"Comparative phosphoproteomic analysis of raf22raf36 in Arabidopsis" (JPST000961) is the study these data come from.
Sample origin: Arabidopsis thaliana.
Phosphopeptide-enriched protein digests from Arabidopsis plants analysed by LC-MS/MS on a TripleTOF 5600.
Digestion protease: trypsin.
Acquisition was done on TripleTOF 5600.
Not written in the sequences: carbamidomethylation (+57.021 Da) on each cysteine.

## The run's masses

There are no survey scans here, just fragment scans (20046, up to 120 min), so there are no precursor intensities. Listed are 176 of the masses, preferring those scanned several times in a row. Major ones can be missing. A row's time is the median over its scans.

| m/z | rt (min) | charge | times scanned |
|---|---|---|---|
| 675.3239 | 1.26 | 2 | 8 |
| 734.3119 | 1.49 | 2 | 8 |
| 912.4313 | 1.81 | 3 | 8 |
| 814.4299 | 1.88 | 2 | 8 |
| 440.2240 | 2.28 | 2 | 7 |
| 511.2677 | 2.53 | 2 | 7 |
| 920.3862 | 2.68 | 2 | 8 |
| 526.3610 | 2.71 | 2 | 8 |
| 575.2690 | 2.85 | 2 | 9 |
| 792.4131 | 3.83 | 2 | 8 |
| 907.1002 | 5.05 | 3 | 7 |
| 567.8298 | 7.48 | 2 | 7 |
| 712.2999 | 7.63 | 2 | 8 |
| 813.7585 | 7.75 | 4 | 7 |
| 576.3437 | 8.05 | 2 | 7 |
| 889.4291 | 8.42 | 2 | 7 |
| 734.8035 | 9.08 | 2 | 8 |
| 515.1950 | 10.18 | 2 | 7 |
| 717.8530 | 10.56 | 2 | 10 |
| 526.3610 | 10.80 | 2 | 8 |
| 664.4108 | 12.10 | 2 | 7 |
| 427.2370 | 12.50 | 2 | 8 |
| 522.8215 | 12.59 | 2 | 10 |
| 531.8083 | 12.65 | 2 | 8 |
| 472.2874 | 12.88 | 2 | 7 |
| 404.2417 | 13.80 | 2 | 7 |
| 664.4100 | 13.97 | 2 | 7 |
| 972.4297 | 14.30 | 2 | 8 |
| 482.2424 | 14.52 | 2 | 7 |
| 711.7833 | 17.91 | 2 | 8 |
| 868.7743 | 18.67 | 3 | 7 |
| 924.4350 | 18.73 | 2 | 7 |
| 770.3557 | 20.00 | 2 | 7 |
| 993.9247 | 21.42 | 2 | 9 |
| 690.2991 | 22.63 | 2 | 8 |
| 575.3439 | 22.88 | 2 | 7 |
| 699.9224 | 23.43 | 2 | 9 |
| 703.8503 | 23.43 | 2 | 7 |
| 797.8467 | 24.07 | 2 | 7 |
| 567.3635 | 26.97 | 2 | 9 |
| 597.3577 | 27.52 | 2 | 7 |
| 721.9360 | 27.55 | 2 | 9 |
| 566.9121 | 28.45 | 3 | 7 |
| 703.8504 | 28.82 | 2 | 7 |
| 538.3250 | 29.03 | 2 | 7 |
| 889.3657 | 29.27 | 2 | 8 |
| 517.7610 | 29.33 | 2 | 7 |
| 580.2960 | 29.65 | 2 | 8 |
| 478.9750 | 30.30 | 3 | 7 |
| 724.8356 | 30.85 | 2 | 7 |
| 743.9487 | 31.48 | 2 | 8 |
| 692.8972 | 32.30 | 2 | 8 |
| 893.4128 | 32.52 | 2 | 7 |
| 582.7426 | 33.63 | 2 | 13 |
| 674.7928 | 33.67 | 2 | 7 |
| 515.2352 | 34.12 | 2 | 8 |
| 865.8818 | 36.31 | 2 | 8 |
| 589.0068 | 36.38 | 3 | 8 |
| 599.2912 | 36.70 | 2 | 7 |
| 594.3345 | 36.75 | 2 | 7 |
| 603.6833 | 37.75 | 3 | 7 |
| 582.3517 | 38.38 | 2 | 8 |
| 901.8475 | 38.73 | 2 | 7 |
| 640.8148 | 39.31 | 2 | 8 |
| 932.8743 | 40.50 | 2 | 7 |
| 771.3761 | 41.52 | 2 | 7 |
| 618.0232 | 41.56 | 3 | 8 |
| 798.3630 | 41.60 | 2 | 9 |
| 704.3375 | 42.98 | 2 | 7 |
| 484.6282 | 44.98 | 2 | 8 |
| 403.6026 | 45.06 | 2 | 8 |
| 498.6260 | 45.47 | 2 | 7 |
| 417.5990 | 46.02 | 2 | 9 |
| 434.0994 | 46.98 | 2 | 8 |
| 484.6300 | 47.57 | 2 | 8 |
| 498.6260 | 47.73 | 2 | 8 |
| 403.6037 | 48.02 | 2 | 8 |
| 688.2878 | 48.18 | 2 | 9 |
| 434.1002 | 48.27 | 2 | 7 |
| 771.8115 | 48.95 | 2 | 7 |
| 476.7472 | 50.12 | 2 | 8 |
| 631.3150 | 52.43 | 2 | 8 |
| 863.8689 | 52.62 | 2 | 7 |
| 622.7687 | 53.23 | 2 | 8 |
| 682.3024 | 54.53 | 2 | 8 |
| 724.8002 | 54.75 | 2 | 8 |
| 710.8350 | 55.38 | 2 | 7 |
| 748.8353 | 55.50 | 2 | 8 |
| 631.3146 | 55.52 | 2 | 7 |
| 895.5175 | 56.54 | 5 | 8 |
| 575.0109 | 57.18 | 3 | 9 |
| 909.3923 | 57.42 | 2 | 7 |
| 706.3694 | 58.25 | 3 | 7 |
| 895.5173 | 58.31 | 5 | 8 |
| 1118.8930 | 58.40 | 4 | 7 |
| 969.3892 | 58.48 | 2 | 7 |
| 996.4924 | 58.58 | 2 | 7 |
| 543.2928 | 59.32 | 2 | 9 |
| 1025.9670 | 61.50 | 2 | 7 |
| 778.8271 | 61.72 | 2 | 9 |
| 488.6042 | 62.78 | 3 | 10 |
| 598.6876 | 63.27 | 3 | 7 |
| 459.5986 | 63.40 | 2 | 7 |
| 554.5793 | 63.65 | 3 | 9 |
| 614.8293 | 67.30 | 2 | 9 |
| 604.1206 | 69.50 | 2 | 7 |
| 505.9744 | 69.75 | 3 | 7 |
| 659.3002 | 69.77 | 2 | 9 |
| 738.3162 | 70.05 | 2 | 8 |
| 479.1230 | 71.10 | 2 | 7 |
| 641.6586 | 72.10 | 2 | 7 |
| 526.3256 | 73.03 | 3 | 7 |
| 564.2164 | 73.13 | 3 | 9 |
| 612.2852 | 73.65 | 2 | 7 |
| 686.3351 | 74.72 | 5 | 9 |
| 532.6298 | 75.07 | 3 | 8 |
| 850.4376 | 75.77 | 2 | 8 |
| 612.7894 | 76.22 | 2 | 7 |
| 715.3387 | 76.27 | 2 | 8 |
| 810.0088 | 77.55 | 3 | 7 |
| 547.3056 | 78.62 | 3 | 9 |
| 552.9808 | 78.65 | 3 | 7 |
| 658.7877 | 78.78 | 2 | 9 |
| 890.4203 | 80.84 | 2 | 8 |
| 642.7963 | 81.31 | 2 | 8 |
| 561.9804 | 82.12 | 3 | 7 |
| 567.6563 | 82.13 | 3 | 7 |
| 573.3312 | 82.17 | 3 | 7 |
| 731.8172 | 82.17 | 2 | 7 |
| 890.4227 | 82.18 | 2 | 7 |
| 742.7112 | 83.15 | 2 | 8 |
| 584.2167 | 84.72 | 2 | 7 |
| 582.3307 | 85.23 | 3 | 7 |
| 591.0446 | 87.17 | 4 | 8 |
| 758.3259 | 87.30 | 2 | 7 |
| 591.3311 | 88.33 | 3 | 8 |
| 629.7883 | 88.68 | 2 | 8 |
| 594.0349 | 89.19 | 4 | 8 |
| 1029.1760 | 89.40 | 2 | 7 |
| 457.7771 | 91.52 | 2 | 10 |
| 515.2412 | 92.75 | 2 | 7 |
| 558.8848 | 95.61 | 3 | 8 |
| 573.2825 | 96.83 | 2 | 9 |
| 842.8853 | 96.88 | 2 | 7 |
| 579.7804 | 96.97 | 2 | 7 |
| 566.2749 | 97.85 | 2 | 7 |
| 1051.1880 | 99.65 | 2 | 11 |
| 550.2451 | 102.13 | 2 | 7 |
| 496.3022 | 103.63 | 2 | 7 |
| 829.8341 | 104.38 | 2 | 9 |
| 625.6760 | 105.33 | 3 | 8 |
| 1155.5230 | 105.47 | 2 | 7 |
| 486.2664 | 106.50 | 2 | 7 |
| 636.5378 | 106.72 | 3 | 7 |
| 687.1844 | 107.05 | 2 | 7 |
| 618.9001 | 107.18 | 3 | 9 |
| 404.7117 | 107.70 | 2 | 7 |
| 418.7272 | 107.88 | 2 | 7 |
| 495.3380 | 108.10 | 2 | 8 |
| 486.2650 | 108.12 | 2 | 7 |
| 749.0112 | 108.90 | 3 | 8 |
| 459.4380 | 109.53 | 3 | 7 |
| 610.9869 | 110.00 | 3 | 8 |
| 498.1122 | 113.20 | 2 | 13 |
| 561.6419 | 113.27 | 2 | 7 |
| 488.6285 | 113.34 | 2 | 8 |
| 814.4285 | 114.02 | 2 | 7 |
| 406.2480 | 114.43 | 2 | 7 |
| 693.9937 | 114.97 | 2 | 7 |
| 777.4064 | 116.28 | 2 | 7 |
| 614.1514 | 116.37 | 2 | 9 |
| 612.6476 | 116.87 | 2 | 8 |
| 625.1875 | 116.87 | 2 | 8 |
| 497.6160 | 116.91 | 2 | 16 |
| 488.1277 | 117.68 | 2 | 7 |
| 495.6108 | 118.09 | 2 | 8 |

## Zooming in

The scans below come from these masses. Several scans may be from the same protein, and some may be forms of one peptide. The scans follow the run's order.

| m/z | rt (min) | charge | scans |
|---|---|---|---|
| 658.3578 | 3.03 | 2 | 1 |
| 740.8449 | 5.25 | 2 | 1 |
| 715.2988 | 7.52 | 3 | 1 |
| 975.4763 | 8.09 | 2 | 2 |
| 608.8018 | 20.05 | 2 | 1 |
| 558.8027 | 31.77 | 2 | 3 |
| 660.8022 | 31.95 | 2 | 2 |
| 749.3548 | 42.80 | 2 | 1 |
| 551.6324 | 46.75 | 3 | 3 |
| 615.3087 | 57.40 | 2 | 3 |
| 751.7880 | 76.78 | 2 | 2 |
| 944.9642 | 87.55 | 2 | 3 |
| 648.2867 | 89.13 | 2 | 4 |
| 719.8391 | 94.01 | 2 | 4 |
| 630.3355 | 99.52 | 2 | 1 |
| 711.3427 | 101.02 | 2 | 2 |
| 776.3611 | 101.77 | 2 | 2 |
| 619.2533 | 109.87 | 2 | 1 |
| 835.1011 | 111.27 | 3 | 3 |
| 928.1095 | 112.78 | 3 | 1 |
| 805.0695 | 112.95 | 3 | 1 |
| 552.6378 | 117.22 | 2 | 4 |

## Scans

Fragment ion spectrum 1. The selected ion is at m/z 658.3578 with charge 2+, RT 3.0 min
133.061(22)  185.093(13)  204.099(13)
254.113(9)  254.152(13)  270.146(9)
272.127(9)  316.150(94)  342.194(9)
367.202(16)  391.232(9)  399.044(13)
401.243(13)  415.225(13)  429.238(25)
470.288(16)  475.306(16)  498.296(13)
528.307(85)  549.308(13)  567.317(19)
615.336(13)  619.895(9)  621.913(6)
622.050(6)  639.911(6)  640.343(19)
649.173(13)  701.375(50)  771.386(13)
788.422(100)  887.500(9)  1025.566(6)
Proposed peptide: SDIIVSPSILSAN (confidence 99%)
From: Ribulose-5-phosphate-3-epimerase, chloroplastic (RPE, Q9SAU2)
Peak labels:
* 788.422 = y8
* 316.150 = b3
* 528.307 = b5
* 701.375 = y7
* 429.238 = b4
* 133.061 = y1
* 185.093 = internal-SP
* 204.099 = y2
* 401.243 = a4
* 498.296 = internal-PSILS
* 615.336 = b6
* 771.386 = y8-NH3
* 254.113 = internal-SPS-H2O
* 272.127 = internal-SPS
* 887.500 = y9

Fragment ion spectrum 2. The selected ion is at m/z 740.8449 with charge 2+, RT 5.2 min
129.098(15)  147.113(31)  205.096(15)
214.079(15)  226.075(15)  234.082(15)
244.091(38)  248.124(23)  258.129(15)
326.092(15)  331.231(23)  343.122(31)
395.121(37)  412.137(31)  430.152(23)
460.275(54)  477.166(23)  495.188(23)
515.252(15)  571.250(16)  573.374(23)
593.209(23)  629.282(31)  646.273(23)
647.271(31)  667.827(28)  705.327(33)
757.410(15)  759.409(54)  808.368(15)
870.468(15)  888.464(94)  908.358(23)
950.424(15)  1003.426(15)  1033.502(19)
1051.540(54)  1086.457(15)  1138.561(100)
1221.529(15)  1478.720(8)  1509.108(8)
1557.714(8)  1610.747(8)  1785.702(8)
Proposed peptide: [Acetyl]-GNESYEDAIEALK (confidence 99%)
From: Beta carbonic anhydrase 2, chloroplastic (BCA2, P42737)
Peak labels:
* 1138.561 = y10
* 888.464 = y8
* 1051.540 = y9
* 460.275 = y4
* 759.409 = y7
* 244.091 = internal-NE
* 147.113 = y1
* 343.122 = b3
* 412.137 = b4-H2O
* 331.231 = y3
* 430.152 = b4
* 593.209 = b5
* 1033.502 = y9-H2O
* 214.079 = b2
* 326.092 = b3-NH3
* 870.468 = y8-H2O

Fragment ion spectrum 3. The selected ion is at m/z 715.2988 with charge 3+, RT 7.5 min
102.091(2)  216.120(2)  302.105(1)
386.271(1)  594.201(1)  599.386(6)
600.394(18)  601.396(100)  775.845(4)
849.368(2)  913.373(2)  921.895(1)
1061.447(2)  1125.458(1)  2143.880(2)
Proposed peptide: DGEYEPAEKPDPDTDYM[Oxidation]R (confidence 60%) or anything else (confidence 40%)
From: Phospholipase D alpha 1 (PLDALPHA1, Q38882), if the peptide is right
Peak labels:
* 775.845 = y13 2+
* 2143.880 = precursor
* 913.373 = y7
* 1125.458 = y9
* 594.201 = b5
* 921.895 = y15 2+

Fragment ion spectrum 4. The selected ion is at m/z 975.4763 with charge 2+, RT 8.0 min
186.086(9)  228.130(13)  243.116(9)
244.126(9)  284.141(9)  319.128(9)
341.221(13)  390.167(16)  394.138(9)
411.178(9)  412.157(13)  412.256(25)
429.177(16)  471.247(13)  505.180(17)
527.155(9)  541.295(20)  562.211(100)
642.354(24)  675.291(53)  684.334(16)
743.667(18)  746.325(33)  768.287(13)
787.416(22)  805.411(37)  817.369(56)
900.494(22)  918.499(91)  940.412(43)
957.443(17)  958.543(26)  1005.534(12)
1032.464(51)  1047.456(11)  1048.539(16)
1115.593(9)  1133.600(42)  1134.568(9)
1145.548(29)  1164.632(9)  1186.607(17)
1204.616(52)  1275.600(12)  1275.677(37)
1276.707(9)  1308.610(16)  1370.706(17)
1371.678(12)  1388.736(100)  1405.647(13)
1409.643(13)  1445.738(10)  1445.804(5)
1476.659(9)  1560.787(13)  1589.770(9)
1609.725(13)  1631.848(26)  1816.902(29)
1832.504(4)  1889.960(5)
Proposed peptide: VQLAETYLSQAALGDANAD (confidence 99%)
From: Ribulose bisphosphate carboxylase/oxygenase activase, chloroplastic (RCA, P10896)
Peak labels:
* 562.211 = y6
* 1388.736 = b13
* 918.499 = b8
* 817.369 = y9
* 675.291 = y7
* 1204.616 = b11
* 1032.464 = y11
* 1133.600 = b10
* 1275.677 = b12
* 805.411 = b7
* 746.325 = y8
* 1145.548 = y12
* 1816.902 = b18
* 1631.848 = b16
* 412.256 = b4
* 642.354 = b6
* 900.494 = b8-H2O
* 541.295 = b5
* 505.180 = y5
* 1186.607 = b11-H2O
* 1370.706 = b13-H2O
* 390.167 = y4
* 1308.610 = y13
* 228.130 = b2
* 341.221 = b3
* 1409.643 = y14
* 1560.787 = b15
* 1609.725 = y16
* 1005.534 = b9
* 1445.738 = b14
* 186.086 = internal-AN
* 319.128 = y3
* 1115.593 = b10-H2O

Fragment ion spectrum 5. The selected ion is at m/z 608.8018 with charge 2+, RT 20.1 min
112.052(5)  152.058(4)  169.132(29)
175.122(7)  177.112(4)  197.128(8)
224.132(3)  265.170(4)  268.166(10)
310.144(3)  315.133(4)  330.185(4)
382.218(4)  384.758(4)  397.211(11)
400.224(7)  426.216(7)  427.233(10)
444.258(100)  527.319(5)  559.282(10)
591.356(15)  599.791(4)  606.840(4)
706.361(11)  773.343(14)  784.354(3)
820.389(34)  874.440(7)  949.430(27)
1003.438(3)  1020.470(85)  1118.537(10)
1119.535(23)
Proposed peptide: PVAENFDPTAR (confidence 99%)
From: Ribulose bisphosphate carboxylase/oxygenase activase, chloroplastic (RCA, P10896)
Peak labels:
* 444.258 = y4
* 1020.470 = y9
* 820.389 = y7
* 169.132 = a2
* 949.430 = y8
* 1119.535 = y10
* 773.343 = b7
* 397.211 = b4
* 706.361 = y6
* 559.282 = y5
* 268.166 = b3
* 427.233 = y4-NH3
* 197.128 = b2
* 175.122 = y1
* 599.791 = precursor-H2O 2+
* 1003.438 = y9-NH3

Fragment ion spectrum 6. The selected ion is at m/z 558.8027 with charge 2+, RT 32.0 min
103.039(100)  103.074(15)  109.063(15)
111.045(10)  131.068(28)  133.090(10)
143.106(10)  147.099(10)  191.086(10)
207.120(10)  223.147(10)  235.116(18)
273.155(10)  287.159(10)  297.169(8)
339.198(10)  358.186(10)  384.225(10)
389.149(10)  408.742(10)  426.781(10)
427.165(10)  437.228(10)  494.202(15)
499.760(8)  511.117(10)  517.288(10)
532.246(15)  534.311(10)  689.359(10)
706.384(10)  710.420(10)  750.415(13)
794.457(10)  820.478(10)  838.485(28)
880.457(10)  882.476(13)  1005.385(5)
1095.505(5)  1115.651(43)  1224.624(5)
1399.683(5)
Proposed peptide: unidentified

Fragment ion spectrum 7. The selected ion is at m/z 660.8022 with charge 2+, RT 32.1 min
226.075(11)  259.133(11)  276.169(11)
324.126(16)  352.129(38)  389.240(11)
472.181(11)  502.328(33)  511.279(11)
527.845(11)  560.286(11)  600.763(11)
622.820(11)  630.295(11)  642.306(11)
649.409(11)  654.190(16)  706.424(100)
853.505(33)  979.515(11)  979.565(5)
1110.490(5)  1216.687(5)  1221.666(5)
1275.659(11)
Proposed peptide: ENS[Phospho]GFGFLLTR (confidence 99%)
From: Myosin-17 (XI-K, F4K5J1)
Peak labels:
* 706.424 = y6
* 502.328 = y4
* 853.505 = y7
* 654.190 = b6-H2O
* 276.169 = y2
* 649.409 = y5

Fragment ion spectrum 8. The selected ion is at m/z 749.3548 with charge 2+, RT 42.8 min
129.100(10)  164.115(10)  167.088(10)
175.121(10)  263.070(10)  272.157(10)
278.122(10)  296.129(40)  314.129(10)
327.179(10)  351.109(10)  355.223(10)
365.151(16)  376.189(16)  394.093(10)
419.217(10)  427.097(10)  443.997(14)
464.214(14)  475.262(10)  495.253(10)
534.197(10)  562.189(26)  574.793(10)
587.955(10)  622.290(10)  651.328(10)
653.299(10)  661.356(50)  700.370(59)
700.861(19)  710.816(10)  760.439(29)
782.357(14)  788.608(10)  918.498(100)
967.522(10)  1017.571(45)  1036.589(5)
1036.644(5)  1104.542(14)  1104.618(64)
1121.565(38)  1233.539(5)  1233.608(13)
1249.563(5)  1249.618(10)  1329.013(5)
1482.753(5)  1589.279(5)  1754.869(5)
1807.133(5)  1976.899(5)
Proposed peptide: S[Phospho]PESVSAVSVVSNR (confidence 99%)
From: 187-kDa microtubule-associated protein AIR9 (AIR9, F4IIU4)
Peak labels:
* 918.498 = y9
* 1104.618 = y11
* 700.370 = precursor-H3PO4 2+
* 661.356 = y6
* 1017.571 = y10
* 296.129 = b3-H3PO4
* 760.439 = y7
* 562.189 = b5-H2O
* 376.189 = y3
* 175.121 = y1
* 394.093 = b3
* 475.262 = y4

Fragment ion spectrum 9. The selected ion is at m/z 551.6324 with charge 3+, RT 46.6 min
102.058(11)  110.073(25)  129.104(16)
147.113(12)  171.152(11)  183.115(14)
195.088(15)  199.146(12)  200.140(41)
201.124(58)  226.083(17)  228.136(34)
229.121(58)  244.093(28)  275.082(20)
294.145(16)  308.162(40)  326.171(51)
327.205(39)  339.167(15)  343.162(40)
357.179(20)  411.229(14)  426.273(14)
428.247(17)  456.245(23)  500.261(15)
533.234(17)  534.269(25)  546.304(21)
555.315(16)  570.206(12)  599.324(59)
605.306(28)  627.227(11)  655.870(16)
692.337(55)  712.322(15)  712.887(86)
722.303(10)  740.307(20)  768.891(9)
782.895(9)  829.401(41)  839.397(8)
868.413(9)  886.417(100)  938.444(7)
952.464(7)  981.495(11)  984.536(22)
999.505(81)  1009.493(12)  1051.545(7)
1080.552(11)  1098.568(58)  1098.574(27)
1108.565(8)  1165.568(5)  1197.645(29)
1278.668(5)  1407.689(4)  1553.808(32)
Proposed peptide: VENIVVIGHSACGGIK (confidence 99%)
From: Beta carbonic anhydrase 1, chloroplastic (BCA1, P27140) (or a close relative)
Peak labels:
* 886.417 = y9
* 712.887 = y14 2+
* 999.505 = y10
* 599.324 = y12 2+
* 201.124 = a2
* 229.121 = b2
* 692.337 = y7
* 200.140 = internal-NI-CO
* 829.401 = y8
* 343.162 = b3
* 327.205 = internal-NIV
* 228.136 = internal-NI
* 1553.808 = y15
* 1197.645 = y12
* 244.093 = internal-EN
* 605.306 = y6
* 1098.574 = y11
* 534.269 = y5
* 110.073 = imm(H)
* 456.245 = b4
* 275.082 = internal-CGG
* 357.179 = internal-ENI
* 226.083 = internal-EN-H2O
* 428.247 = a4
* 655.870 = y13 2+
* 555.315 = b5
* 500.261 = y10 2+
* 195.088 = internal-GH
* 339.167 = internal-ENI-H2O
* 426.273 = internal-NIVV
* 147.113 = y1
* 199.146 = internal-VV
* 981.495 = y10-H2O
* 1080.552 = y11-H2O
* 768.891 = y15-NH3 2+
* 868.413 = y9-H2O

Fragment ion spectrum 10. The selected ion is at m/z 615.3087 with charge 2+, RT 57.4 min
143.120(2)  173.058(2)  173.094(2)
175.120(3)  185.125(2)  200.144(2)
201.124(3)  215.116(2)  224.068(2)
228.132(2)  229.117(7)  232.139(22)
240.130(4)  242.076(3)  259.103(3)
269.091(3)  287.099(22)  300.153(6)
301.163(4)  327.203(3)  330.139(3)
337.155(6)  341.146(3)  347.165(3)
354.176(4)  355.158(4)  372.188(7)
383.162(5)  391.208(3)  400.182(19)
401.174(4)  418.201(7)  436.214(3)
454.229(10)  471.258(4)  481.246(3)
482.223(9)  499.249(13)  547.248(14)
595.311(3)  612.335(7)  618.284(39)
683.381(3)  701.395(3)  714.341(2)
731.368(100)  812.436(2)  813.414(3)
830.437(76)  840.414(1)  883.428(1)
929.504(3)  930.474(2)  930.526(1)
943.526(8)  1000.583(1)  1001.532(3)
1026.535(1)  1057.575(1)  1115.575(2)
Proposed peptide: N[Deamidated]GNLVLAEADGR (confidence 85%) or anything else (confidence 15%)
From: EP1-like glycoprotein 2 (At1g78830, Q9ZVA2)
Peak labels:
* 731.368 = y7
* 830.437 = y8
* 618.284 = y6
* 232.139 = y2
* 287.099 = b3
* 400.182 = b4
* 547.248 = y5
* 499.249 = b5
* 482.223 = b5-NH3
* 943.526 = y9
* 372.188 = a4
* 418.201 = y4
* 612.335 = b6
* 383.162 = b4-NH3
* 471.258 = a5
* 401.174 = y4-NH3
* 327.203 = internal-NLV
* 259.103 = a3
* 347.165 = y3
* 481.246 = b5-H2O
* 595.311 = b6-NH3
* 269.091 = b3-H2O
* 813.414 = y8-NH3
* 175.120 = y1
* 330.139 = y3-NH3
* 683.381 = b7
* 228.132 = internal-NL
* 714.341 = y7-NH3
* 812.436 = y8-H2O
* 173.058 = b2
* 215.116 = y2-NH3
* 1057.575 = y10

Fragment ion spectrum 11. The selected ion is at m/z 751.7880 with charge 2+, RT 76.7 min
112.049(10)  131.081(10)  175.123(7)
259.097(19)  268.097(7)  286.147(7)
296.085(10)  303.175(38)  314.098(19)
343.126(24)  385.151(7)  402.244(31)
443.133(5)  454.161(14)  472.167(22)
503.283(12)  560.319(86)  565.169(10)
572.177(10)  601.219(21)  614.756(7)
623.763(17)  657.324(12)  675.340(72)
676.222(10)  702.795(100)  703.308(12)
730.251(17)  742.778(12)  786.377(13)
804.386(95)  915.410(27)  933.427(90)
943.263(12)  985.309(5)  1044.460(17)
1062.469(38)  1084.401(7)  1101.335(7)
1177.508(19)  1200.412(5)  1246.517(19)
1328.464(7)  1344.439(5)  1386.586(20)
Proposed peptide: SAS[Phospho]DEEEDGTVQR (confidence 95%)
From: At5g04420 (T32M21_20, Q9LZ83)
Peak labels:
* 702.795 = precursor-H3PO4 2+
* 804.386 = y7
* 933.427 = y8
* 560.319 = y5
* 675.340 = y6
* 303.175 = y2
* 1062.469 = y9
* 402.244 = y3
* 915.410 = y8-H2O
* 343.126 = b4-H3PO4
* 472.167 = b5-H3PO4
* 601.219 = b6-H3PO4
* 1177.508 = y10
* 1246.517 = y11-H3PO4
* 623.763 = y11-H3PO4 2+
* 730.251 = b7-H3PO4
* 1044.460 = y9-H2O
* 786.377 = y7-H2O
* 943.263 = b8
* 657.324 = y6-H2O
* 742.778 = precursor-H2O 2+
* 131.081 = a2
* 1101.335 = b10
* 286.147 = y2-NH3
* 1328.464 = b12
* 1200.412 = b11

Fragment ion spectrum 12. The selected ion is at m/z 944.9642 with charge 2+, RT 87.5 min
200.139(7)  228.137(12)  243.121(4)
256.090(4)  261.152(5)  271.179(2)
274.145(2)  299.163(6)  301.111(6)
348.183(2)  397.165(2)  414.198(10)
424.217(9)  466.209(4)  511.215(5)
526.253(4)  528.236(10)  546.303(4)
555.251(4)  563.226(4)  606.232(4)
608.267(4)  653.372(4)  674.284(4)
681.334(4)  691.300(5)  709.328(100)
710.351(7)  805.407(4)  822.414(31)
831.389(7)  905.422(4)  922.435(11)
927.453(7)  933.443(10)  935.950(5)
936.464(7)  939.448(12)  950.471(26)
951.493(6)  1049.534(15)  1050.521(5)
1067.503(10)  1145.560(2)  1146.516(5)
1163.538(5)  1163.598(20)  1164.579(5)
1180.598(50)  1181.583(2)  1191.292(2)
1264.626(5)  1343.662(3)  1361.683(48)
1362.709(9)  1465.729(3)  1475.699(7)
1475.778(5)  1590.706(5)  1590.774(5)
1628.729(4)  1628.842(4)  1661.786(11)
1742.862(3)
Proposed peptide: NIADNPTNVQLPGMYNK (confidence 99%)
From: Ribulose bisphosphate carboxylase/oxygenase activase, chloroplastic (RCA, P10896)
Peak labels:
* 709.328 = y6
* 1180.598 = b11
* 1361.683 = y12
* 822.414 = y7
* 950.471 = y8
* 1163.598 = y10
* 1049.534 = y9
* 228.137 = b2
* 939.448 = b9
* 922.435 = b9-NH3
* 1661.786 = y15
* 1067.503 = b10
* 414.198 = b4
* 528.236 = b5
* 933.443 = y8-NH3
* 424.217 = y3
* 936.464 = precursor-NH3 2+
* 1475.699 = y13
* 200.139 = a2
* 831.389 = y15 2+
* 301.111 = internal-ADN
* 1590.774 = y14
* 261.152 = y2
* 511.215 = b5-NH3
* 935.950 = precursor-H2O 2+
* 1264.626 = y11
* 555.251 = y4
* 563.226 = internal-PGMYN
* 608.267 = b6-NH3
* 681.334 = y12 2+
* 805.407 = y7-NH3
* 1343.662 = y12-H2O
* 1465.729 = b14
* 271.179 = a3
* 397.165 = b4-NH3

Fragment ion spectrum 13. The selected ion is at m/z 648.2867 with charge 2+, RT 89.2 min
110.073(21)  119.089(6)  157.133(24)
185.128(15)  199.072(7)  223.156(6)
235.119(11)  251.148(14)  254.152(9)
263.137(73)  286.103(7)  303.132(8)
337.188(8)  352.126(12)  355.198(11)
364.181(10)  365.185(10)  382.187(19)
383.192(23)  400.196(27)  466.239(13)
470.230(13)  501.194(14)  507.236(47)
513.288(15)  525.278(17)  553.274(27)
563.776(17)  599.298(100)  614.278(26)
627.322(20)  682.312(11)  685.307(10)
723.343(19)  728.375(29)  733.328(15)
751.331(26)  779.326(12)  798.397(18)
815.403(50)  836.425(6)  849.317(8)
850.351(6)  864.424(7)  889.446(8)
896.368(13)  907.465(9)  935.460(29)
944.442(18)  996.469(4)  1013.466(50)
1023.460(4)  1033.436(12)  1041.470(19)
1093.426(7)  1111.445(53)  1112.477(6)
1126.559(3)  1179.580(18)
Proposed peptide: ALS[Phospho]ESTNLHPF (confidence 99%)
From: Phototropin-1 (PHOT1, O48963)
Peak labels:
* 599.298 = precursor-H3PO4 2+
* 263.137 = y2
* 1111.445 = y9
* 815.403 = y7
* 1013.466 = y9-H3PO4
* 507.236 = y9-H3PO4 2+
* 935.460 = b9-H3PO4
* 728.375 = y6
* 400.196 = y3
* 157.133 = a2
* 383.192 = b4-H3PO4
* 110.073 = imm(H)
* 627.322 = y5
* 382.187 = y3-H2O
* 798.397 = b8-H3PO4
* 944.442 = y8
* 563.776 = y10-H3PO4 2+
* 185.128 = b2
* 513.288 = y4
* 251.148 = internal-LH
* 470.230 = b5-H3PO4
* 896.368 = b8
* 466.239 = internal-TNLH
* 352.126 = b3
* 1033.436 = b9
* 235.119 = internal-HP
* 685.307 = b7-H3PO4
* 254.152 = b3-H3PO4
* 303.132 = internal-STN
* 1093.426 = y9-H2O
* 1112.477 = b10-H2O
* 223.156 = internal-LH-CO
* 1126.559 = y10-H3PO4

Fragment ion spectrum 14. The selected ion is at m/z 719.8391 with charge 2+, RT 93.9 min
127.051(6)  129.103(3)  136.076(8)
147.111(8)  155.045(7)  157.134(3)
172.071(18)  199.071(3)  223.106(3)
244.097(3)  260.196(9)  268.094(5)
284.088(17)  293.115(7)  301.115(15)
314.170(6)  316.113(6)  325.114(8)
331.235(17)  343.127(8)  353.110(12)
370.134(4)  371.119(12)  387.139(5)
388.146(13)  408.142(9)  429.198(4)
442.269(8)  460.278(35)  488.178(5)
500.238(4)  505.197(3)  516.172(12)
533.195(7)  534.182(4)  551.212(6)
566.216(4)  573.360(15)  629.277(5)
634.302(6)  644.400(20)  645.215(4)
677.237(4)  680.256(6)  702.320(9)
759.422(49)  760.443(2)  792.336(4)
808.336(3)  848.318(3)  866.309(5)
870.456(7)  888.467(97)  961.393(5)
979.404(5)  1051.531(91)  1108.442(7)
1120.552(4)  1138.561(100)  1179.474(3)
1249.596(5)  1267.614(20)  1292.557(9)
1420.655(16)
Relative to scan 2, the neutral mass is about 42.01 Da lighter. Shared peaks include that scan's y1, y3, y4, y7, y8, y9 and y10. Shifted by that mass: scan 2's b2 to 172.071, b3 to 301.115, b4 to 388.146.
Proposed peptide: GNESYEDAIEALK (confidence 99%)
From: Beta carbonic anhydrase 2, chloroplastic (BCA2, P42737)
Peak labels:
* 1138.561 = y10
* 888.467 = y8
* 1051.531 = y9
* 759.422 = y7
* 460.278 = y4
* 1267.614 = y11
* 644.400 = y6
* 172.071 = b2
* 331.235 = y3
* 284.088 = b3-NH3
* 301.115 = b3
* 573.360 = y5
* 388.146 = b4
* 371.119 = b4-NH3
* 408.142 = internal-YED
* 260.196 = y2
* 1292.557 = b12
* 136.076 = imm(Y)
* 147.111 = y1
* 442.269 = y4-H2O
* 155.045 = b2-NH3
* 870.456 = y8-H2O
* 1108.442 = b10
* 533.195 = b5-H2O
* 293.115 = internal-YE
* 634.302 = y11 2+
* 316.113 = internal-EDA
* 551.212 = b5
* 314.170 = internal-AIE
* 680.256 = b6
* 866.309 = b8
* 1249.596 = y11-H2O
* 979.404 = b9
* 961.393 = b9-H2O
* 1120.552 = y10-H2O
* 370.134 = b4-H2O
* 429.198 = internal-EDAI
* 534.182 = b5-NH3
* 848.318 = b8-H2O
* 1179.474 = b11
* 129.103 = y1-H2O

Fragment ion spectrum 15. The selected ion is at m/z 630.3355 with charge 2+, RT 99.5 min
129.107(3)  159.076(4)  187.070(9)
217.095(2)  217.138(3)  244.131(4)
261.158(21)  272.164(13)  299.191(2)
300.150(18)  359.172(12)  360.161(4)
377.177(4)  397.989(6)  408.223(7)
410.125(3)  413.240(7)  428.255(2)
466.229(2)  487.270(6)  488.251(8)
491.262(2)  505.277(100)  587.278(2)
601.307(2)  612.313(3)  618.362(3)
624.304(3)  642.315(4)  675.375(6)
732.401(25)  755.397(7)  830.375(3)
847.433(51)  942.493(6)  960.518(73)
Proposed peptide: DAILDGGIPFNK (confidence 99%)
From: Flavone 3'-O-methyltransferase 1 (OMT1, Q9FK25)
Peak labels:
* 505.277 = y4
* 960.518 = y9
* 847.433 = y8
* 732.401 = y7
* 261.158 = y2
* 300.150 = b3
* 272.164 = a3
* 359.172 = internal-PFN
* 187.070 = b2
* 488.251 = y4-NH3
* 755.397 = b8
* 408.223 = y3
* 413.240 = b4
* 487.270 = y4-H2O
* 675.375 = y6
* 942.493 = y9-H2O
* 159.076 = a2
* 244.131 = y2-NH3
* 642.315 = b7
* 618.362 = y5
* 624.304 = b7-H2O

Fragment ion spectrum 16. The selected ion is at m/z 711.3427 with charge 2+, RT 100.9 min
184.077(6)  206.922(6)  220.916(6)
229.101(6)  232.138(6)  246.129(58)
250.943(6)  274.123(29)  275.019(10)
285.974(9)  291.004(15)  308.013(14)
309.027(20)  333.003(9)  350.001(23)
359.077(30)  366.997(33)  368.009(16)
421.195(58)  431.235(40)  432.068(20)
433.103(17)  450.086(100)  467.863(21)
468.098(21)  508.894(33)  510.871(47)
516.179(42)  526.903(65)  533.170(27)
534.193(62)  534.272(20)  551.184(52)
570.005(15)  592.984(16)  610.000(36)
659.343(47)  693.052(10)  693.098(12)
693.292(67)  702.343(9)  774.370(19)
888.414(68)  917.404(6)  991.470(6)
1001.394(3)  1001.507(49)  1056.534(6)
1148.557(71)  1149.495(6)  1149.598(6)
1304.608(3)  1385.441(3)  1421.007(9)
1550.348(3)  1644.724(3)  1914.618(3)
Proposed peptide: CLFINDLDAGAGR (confidence 99%)
From: Ribulose bisphosphate carboxylase/oxygenase activase, chloroplastic (RCA, P10896)
Peak labels:
* 1148.557 = y11
* 888.414 = y9
* 246.129 = a2
* 421.195 = b3
* 1001.507 = y10
* 659.343 = y7
* 431.235 = y5
* 274.123 = b2
* 534.272 = b4
* 774.370 = y8
* 702.343 = precursor-H2O 2+
* 232.138 = y2
* 991.470 = b8

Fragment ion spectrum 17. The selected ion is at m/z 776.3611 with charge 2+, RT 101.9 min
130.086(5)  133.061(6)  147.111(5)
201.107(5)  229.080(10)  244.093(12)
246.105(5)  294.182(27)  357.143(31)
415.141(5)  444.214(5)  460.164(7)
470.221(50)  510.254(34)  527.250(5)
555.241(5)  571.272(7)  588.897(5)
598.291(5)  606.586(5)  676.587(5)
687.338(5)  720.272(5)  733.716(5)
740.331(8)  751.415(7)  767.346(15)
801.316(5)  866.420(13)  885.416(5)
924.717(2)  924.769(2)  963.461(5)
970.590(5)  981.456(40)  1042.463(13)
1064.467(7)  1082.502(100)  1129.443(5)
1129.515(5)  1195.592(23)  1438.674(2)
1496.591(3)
Proposed peptide: [Acetyl]-ADQLTDDQISEFK (confidence 99%)
From: Calmodulin-2 (CAM2, P0DH97) (or a close relative)
Peak labels:
* 1082.502 = y9
* 470.221 = b4
* 981.456 = y8
* 510.254 = y4
* 357.143 = b3
* 294.182 = y2
* 1195.592 = y10
* 767.346 = precursor-H2O 2+
* 866.420 = y7
* 1042.463 = b9
* 244.093 = internal-DQ
* 229.080 = b2
* 571.272 = b5
* 460.164 = internal-TDDQ
* 130.086 = y1-NH3
* 147.111 = y1
* 598.291 = y10 2+
* 801.316 = b7
* 1129.515 = b10
* 1438.674 = y12

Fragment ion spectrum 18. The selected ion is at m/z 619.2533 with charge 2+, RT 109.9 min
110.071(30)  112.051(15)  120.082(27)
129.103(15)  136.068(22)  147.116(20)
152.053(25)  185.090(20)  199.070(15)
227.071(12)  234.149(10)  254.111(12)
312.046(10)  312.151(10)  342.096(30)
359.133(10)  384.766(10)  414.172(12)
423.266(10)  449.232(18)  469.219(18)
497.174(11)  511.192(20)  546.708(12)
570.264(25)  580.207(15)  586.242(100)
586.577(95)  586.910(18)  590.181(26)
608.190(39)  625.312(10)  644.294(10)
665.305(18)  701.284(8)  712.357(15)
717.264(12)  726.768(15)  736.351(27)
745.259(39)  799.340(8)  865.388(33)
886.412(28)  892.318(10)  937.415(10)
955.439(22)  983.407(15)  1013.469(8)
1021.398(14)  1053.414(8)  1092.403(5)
Proposed peptide: SPS[Phospho]SSSSDYIK (confidence 95%)
From: Sorting nexin 2A (SNX2A, Q8L5Z7)
Peak labels:
* 886.412 = y8
* 570.264 = precursor-H3PO4 2+
* 955.439 = y9-H3PO4
* 185.090 = b2
* 712.357 = y6
* 129.103 = y1-H2O
* 254.111 = b3-H3PO4
* 717.264 = b8-H3PO4
* 423.266 = y3
* 625.312 = y5
* 1053.414 = y9

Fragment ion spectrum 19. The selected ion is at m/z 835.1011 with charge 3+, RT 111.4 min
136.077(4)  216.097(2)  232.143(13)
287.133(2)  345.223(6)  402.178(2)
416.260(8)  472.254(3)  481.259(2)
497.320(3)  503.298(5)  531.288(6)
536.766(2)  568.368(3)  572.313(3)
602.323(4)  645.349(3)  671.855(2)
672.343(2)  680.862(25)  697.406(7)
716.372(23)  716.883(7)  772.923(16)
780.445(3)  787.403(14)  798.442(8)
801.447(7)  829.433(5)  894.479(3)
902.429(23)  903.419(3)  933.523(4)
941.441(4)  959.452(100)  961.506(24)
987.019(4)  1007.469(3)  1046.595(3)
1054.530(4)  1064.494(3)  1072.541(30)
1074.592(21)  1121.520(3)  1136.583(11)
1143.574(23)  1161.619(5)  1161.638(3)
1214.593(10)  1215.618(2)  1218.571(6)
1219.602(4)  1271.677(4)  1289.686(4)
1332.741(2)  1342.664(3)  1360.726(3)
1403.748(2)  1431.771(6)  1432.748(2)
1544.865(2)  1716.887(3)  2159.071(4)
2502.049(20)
Proposed peptide: RVQLAETYLSQAALGDANADAIGR (confidence 99%)
From: Ribulose bisphosphate carboxylase/oxygenase activase, chloroplastic (RCA, P10896)
Peak labels:
* 959.452 = y10
* 1072.541 = y11
* 680.862 = b12 2+
* 961.506 = b8
* 902.429 = y9
* 1143.574 = y12
* 716.372 = y7
* 1074.592 = b9
* 772.923 = b14 2+
* 787.403 = y8
* 232.143 = y2
* 1136.583 = b22 2+
* 1214.593 = y13
* 416.260 = y4
* 798.442 = b7
* 801.447 = b15 2+
* 697.406 = b6
* 345.223 = y3
* 531.288 = y5
* 1431.771 = b13
* 829.433 = precursor-NH3 3+
* 1161.619 = b10
* 1289.686 = b11
* 602.323 = y6
* 1271.677 = b11-H2O
* 2159.071 = b21
* 136.077 = imm(Y)
* 987.019 = b19 2+
* 941.441 = y10-H2O
* 1054.530 = y11-H2O
* 894.479 = b17 2+
* 1716.887 = b16
* 472.254 = b8-H2O 2+
* 645.349 = b11 2+
* 1360.726 = b12
* 780.445 = b7-H2O
* 568.368 = b5
* 497.320 = b4
* 1342.664 = y14
* 1046.595 = a9
* 572.313 = b10-H2O 2+
* 287.133 = internal-SQA
* 671.855 = b12-H2O 2+
* 672.343 = b12-NH3 2+
* 216.097 = internal-SQ
* 481.259 = b8 2+
* 536.766 = y11 2+
* 1544.865 = b14

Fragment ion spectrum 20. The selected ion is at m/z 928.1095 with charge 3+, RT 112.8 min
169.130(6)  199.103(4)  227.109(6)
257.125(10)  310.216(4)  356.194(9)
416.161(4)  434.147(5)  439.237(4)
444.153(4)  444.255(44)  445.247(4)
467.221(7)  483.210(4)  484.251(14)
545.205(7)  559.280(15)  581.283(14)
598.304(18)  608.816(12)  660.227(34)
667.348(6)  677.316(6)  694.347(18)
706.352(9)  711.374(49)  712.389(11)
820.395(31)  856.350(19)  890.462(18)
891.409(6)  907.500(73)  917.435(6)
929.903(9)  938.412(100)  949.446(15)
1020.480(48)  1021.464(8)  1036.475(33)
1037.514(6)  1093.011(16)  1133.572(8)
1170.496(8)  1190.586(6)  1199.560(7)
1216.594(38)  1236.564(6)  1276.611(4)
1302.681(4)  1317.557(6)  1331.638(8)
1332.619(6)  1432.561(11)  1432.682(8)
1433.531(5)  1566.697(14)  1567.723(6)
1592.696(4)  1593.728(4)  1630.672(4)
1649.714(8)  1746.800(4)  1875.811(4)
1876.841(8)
Against scan 5, the neutral mass is about 1565.72 Da heavier. Recurring here: that scan's y4, y5, y6, y7, y8 and y9.
Proposed peptide: GAQQVNLPVPEGCTDPVAENFDPTAR (confidence 99%)
From: Ribulose bisphosphate carboxylase/oxygenase activase, chloroplastic (RCA, P10896)
Peak labels:
* 938.412 = y17 2+
* 907.500 = b9
* 711.374 = b7
* 1020.480 = y9
* 444.255 = y4
* 1216.594 = y11
* 660.227 = internal-PEGCTD
* 1036.475 = y19 2+
* 820.395 = y7
* 598.304 = b6
* 694.347 = b7-NH3
* 890.462 = b9-NH3
* 1093.011 = y20 2+
* 559.280 = y5
* 949.446 = y8
* 484.251 = b5
* 1566.697 = b15
* 257.125 = b3
* 706.352 = y6
* 356.194 = internal-QQV
* 929.903 = y17-NH3 2+
* 1432.682 = y13
* 1331.638 = y12
* 1649.714 = y15
* 467.221 = b5-NH3
* 545.205 = internal-PEGCT
* 1199.560 = y22 2+
* 1190.586 = y22-H2O 2+
* 1332.619 = b13-H2O
* 444.153 = internal-PEGC
* 1592.696 = y14
* 1875.811 = y17

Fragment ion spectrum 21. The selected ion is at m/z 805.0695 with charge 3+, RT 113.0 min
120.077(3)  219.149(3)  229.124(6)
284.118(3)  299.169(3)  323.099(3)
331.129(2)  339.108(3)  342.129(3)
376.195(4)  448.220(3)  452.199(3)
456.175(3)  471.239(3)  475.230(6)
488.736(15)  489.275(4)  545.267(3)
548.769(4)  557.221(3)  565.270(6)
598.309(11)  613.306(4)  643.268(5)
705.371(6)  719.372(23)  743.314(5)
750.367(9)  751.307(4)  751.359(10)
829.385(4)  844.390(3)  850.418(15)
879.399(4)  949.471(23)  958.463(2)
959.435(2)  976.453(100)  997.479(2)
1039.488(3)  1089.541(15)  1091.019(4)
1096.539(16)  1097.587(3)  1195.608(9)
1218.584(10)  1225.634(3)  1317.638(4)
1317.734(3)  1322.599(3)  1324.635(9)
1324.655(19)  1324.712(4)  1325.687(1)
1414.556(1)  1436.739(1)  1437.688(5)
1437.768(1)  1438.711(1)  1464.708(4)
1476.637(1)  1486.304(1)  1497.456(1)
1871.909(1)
Proposed peptide: AQDHLGEVVFVELPEDNTSVSK (confidence 90%)
From: Glycine cleavage system H protein 1, mitochondrial (GDH1, P25855)
Peak labels:
* 976.453 = y9
* 719.372 = b13 2+
* 949.471 = b9
* 1324.655 = b12
* 1096.539 = b10
* 1089.541 = y10
* 850.418 = b8
* 488.736 = y9 2+
* 598.309 = b11 2+
* 1218.584 = y11
* 1195.608 = b11
* 750.367 = y7
* 565.270 = b5
* 548.769 = b10 2+
* 879.399 = y8
* 1317.638 = y12
* 1464.708 = y13
* 342.129 = internal-PED
* 456.175 = internal-PEDN
* 545.267 = y10 2+
* 557.221 = internal-PEDNT
* 959.435 = y9-NH3
* 997.479 = b18 2+

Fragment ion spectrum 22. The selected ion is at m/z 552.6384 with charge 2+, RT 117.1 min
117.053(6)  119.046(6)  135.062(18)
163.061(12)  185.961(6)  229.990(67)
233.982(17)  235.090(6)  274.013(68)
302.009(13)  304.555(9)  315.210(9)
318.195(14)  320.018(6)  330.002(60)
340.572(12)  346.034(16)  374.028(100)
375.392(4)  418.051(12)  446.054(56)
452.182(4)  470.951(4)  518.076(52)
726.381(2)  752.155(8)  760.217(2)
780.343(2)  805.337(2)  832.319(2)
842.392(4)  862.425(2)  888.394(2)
Proposed peptide: unknown

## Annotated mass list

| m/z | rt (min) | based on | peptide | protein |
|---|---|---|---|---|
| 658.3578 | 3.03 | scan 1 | SDIIVSPSILSAN | RPE |
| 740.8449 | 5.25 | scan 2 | [Acetyl]-GNESYEDAIEALK | BCA2 |
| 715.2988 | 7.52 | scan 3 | DGEYEPAEKPDPDTDYM[Oxidation]R (uncertain) | PLDALPHA1, if the peptide is right |
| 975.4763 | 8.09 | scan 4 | VQLAETYLSQAALGDANAD | RCA |
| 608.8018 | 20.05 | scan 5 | PVAENFDPTAR | RCA |
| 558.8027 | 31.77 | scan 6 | unassigned | - |
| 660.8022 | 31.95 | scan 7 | ENS[Phospho]GFGFLLTR | XI-K |
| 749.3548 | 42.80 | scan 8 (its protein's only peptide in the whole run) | S[Phospho]PESVSAVSVVSNR | AIR9 (rests on one peptide) |
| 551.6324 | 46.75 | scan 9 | VENIVVIGHSACGGIK | BCA1 (or a close relative) |
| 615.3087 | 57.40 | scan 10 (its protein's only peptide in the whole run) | N[Deamidated]GNLVLAEADGR | At1g78830 (rests on one peptide) |
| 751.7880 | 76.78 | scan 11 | SAS[Phospho]DEEEDGTVQR | At5g04420 (Q9LZ83) |
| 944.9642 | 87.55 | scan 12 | NIADNPTNVQLPGMYNK | RCA |
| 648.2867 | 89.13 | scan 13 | ALS[Phospho]ESTNLHPF | PHOT1 |
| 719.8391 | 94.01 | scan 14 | GNESYEDAIEALK | BCA2 |
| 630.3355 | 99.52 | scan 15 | DAILDGGIPFNK | OMT1 |
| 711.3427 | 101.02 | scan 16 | CLFINDLDAGAGR | RCA |
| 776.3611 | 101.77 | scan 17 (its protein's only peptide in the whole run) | [Acetyl]-ADQLTDDQISEFK | CAM2 (or a close relative) (rests on one peptide) |
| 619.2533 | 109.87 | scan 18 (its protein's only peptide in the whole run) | SPS[Phospho]SSSSDYIK | SNX2A (rests on one peptide) |
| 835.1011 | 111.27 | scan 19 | RVQLAETYLSQAALGDANADAIGR | RCA |
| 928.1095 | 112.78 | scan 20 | GAQQVNLPVPEGCTDPVAENFDPTAR | RCA |
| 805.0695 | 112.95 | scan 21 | AQDHLGEVVFVELPEDNTSVSK | GDH1 |
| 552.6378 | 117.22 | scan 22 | unassigned | - |

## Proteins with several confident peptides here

- Scans 4, 5, 12, 16, 19 and 20: 6 peptides of Ribulose bisphosphate carboxylase/oxygenase activase, chloroplastic (RCA, P10896). These scans cover residues 224-236, 256-272, 409-432 and 439-464 of its 474 residues.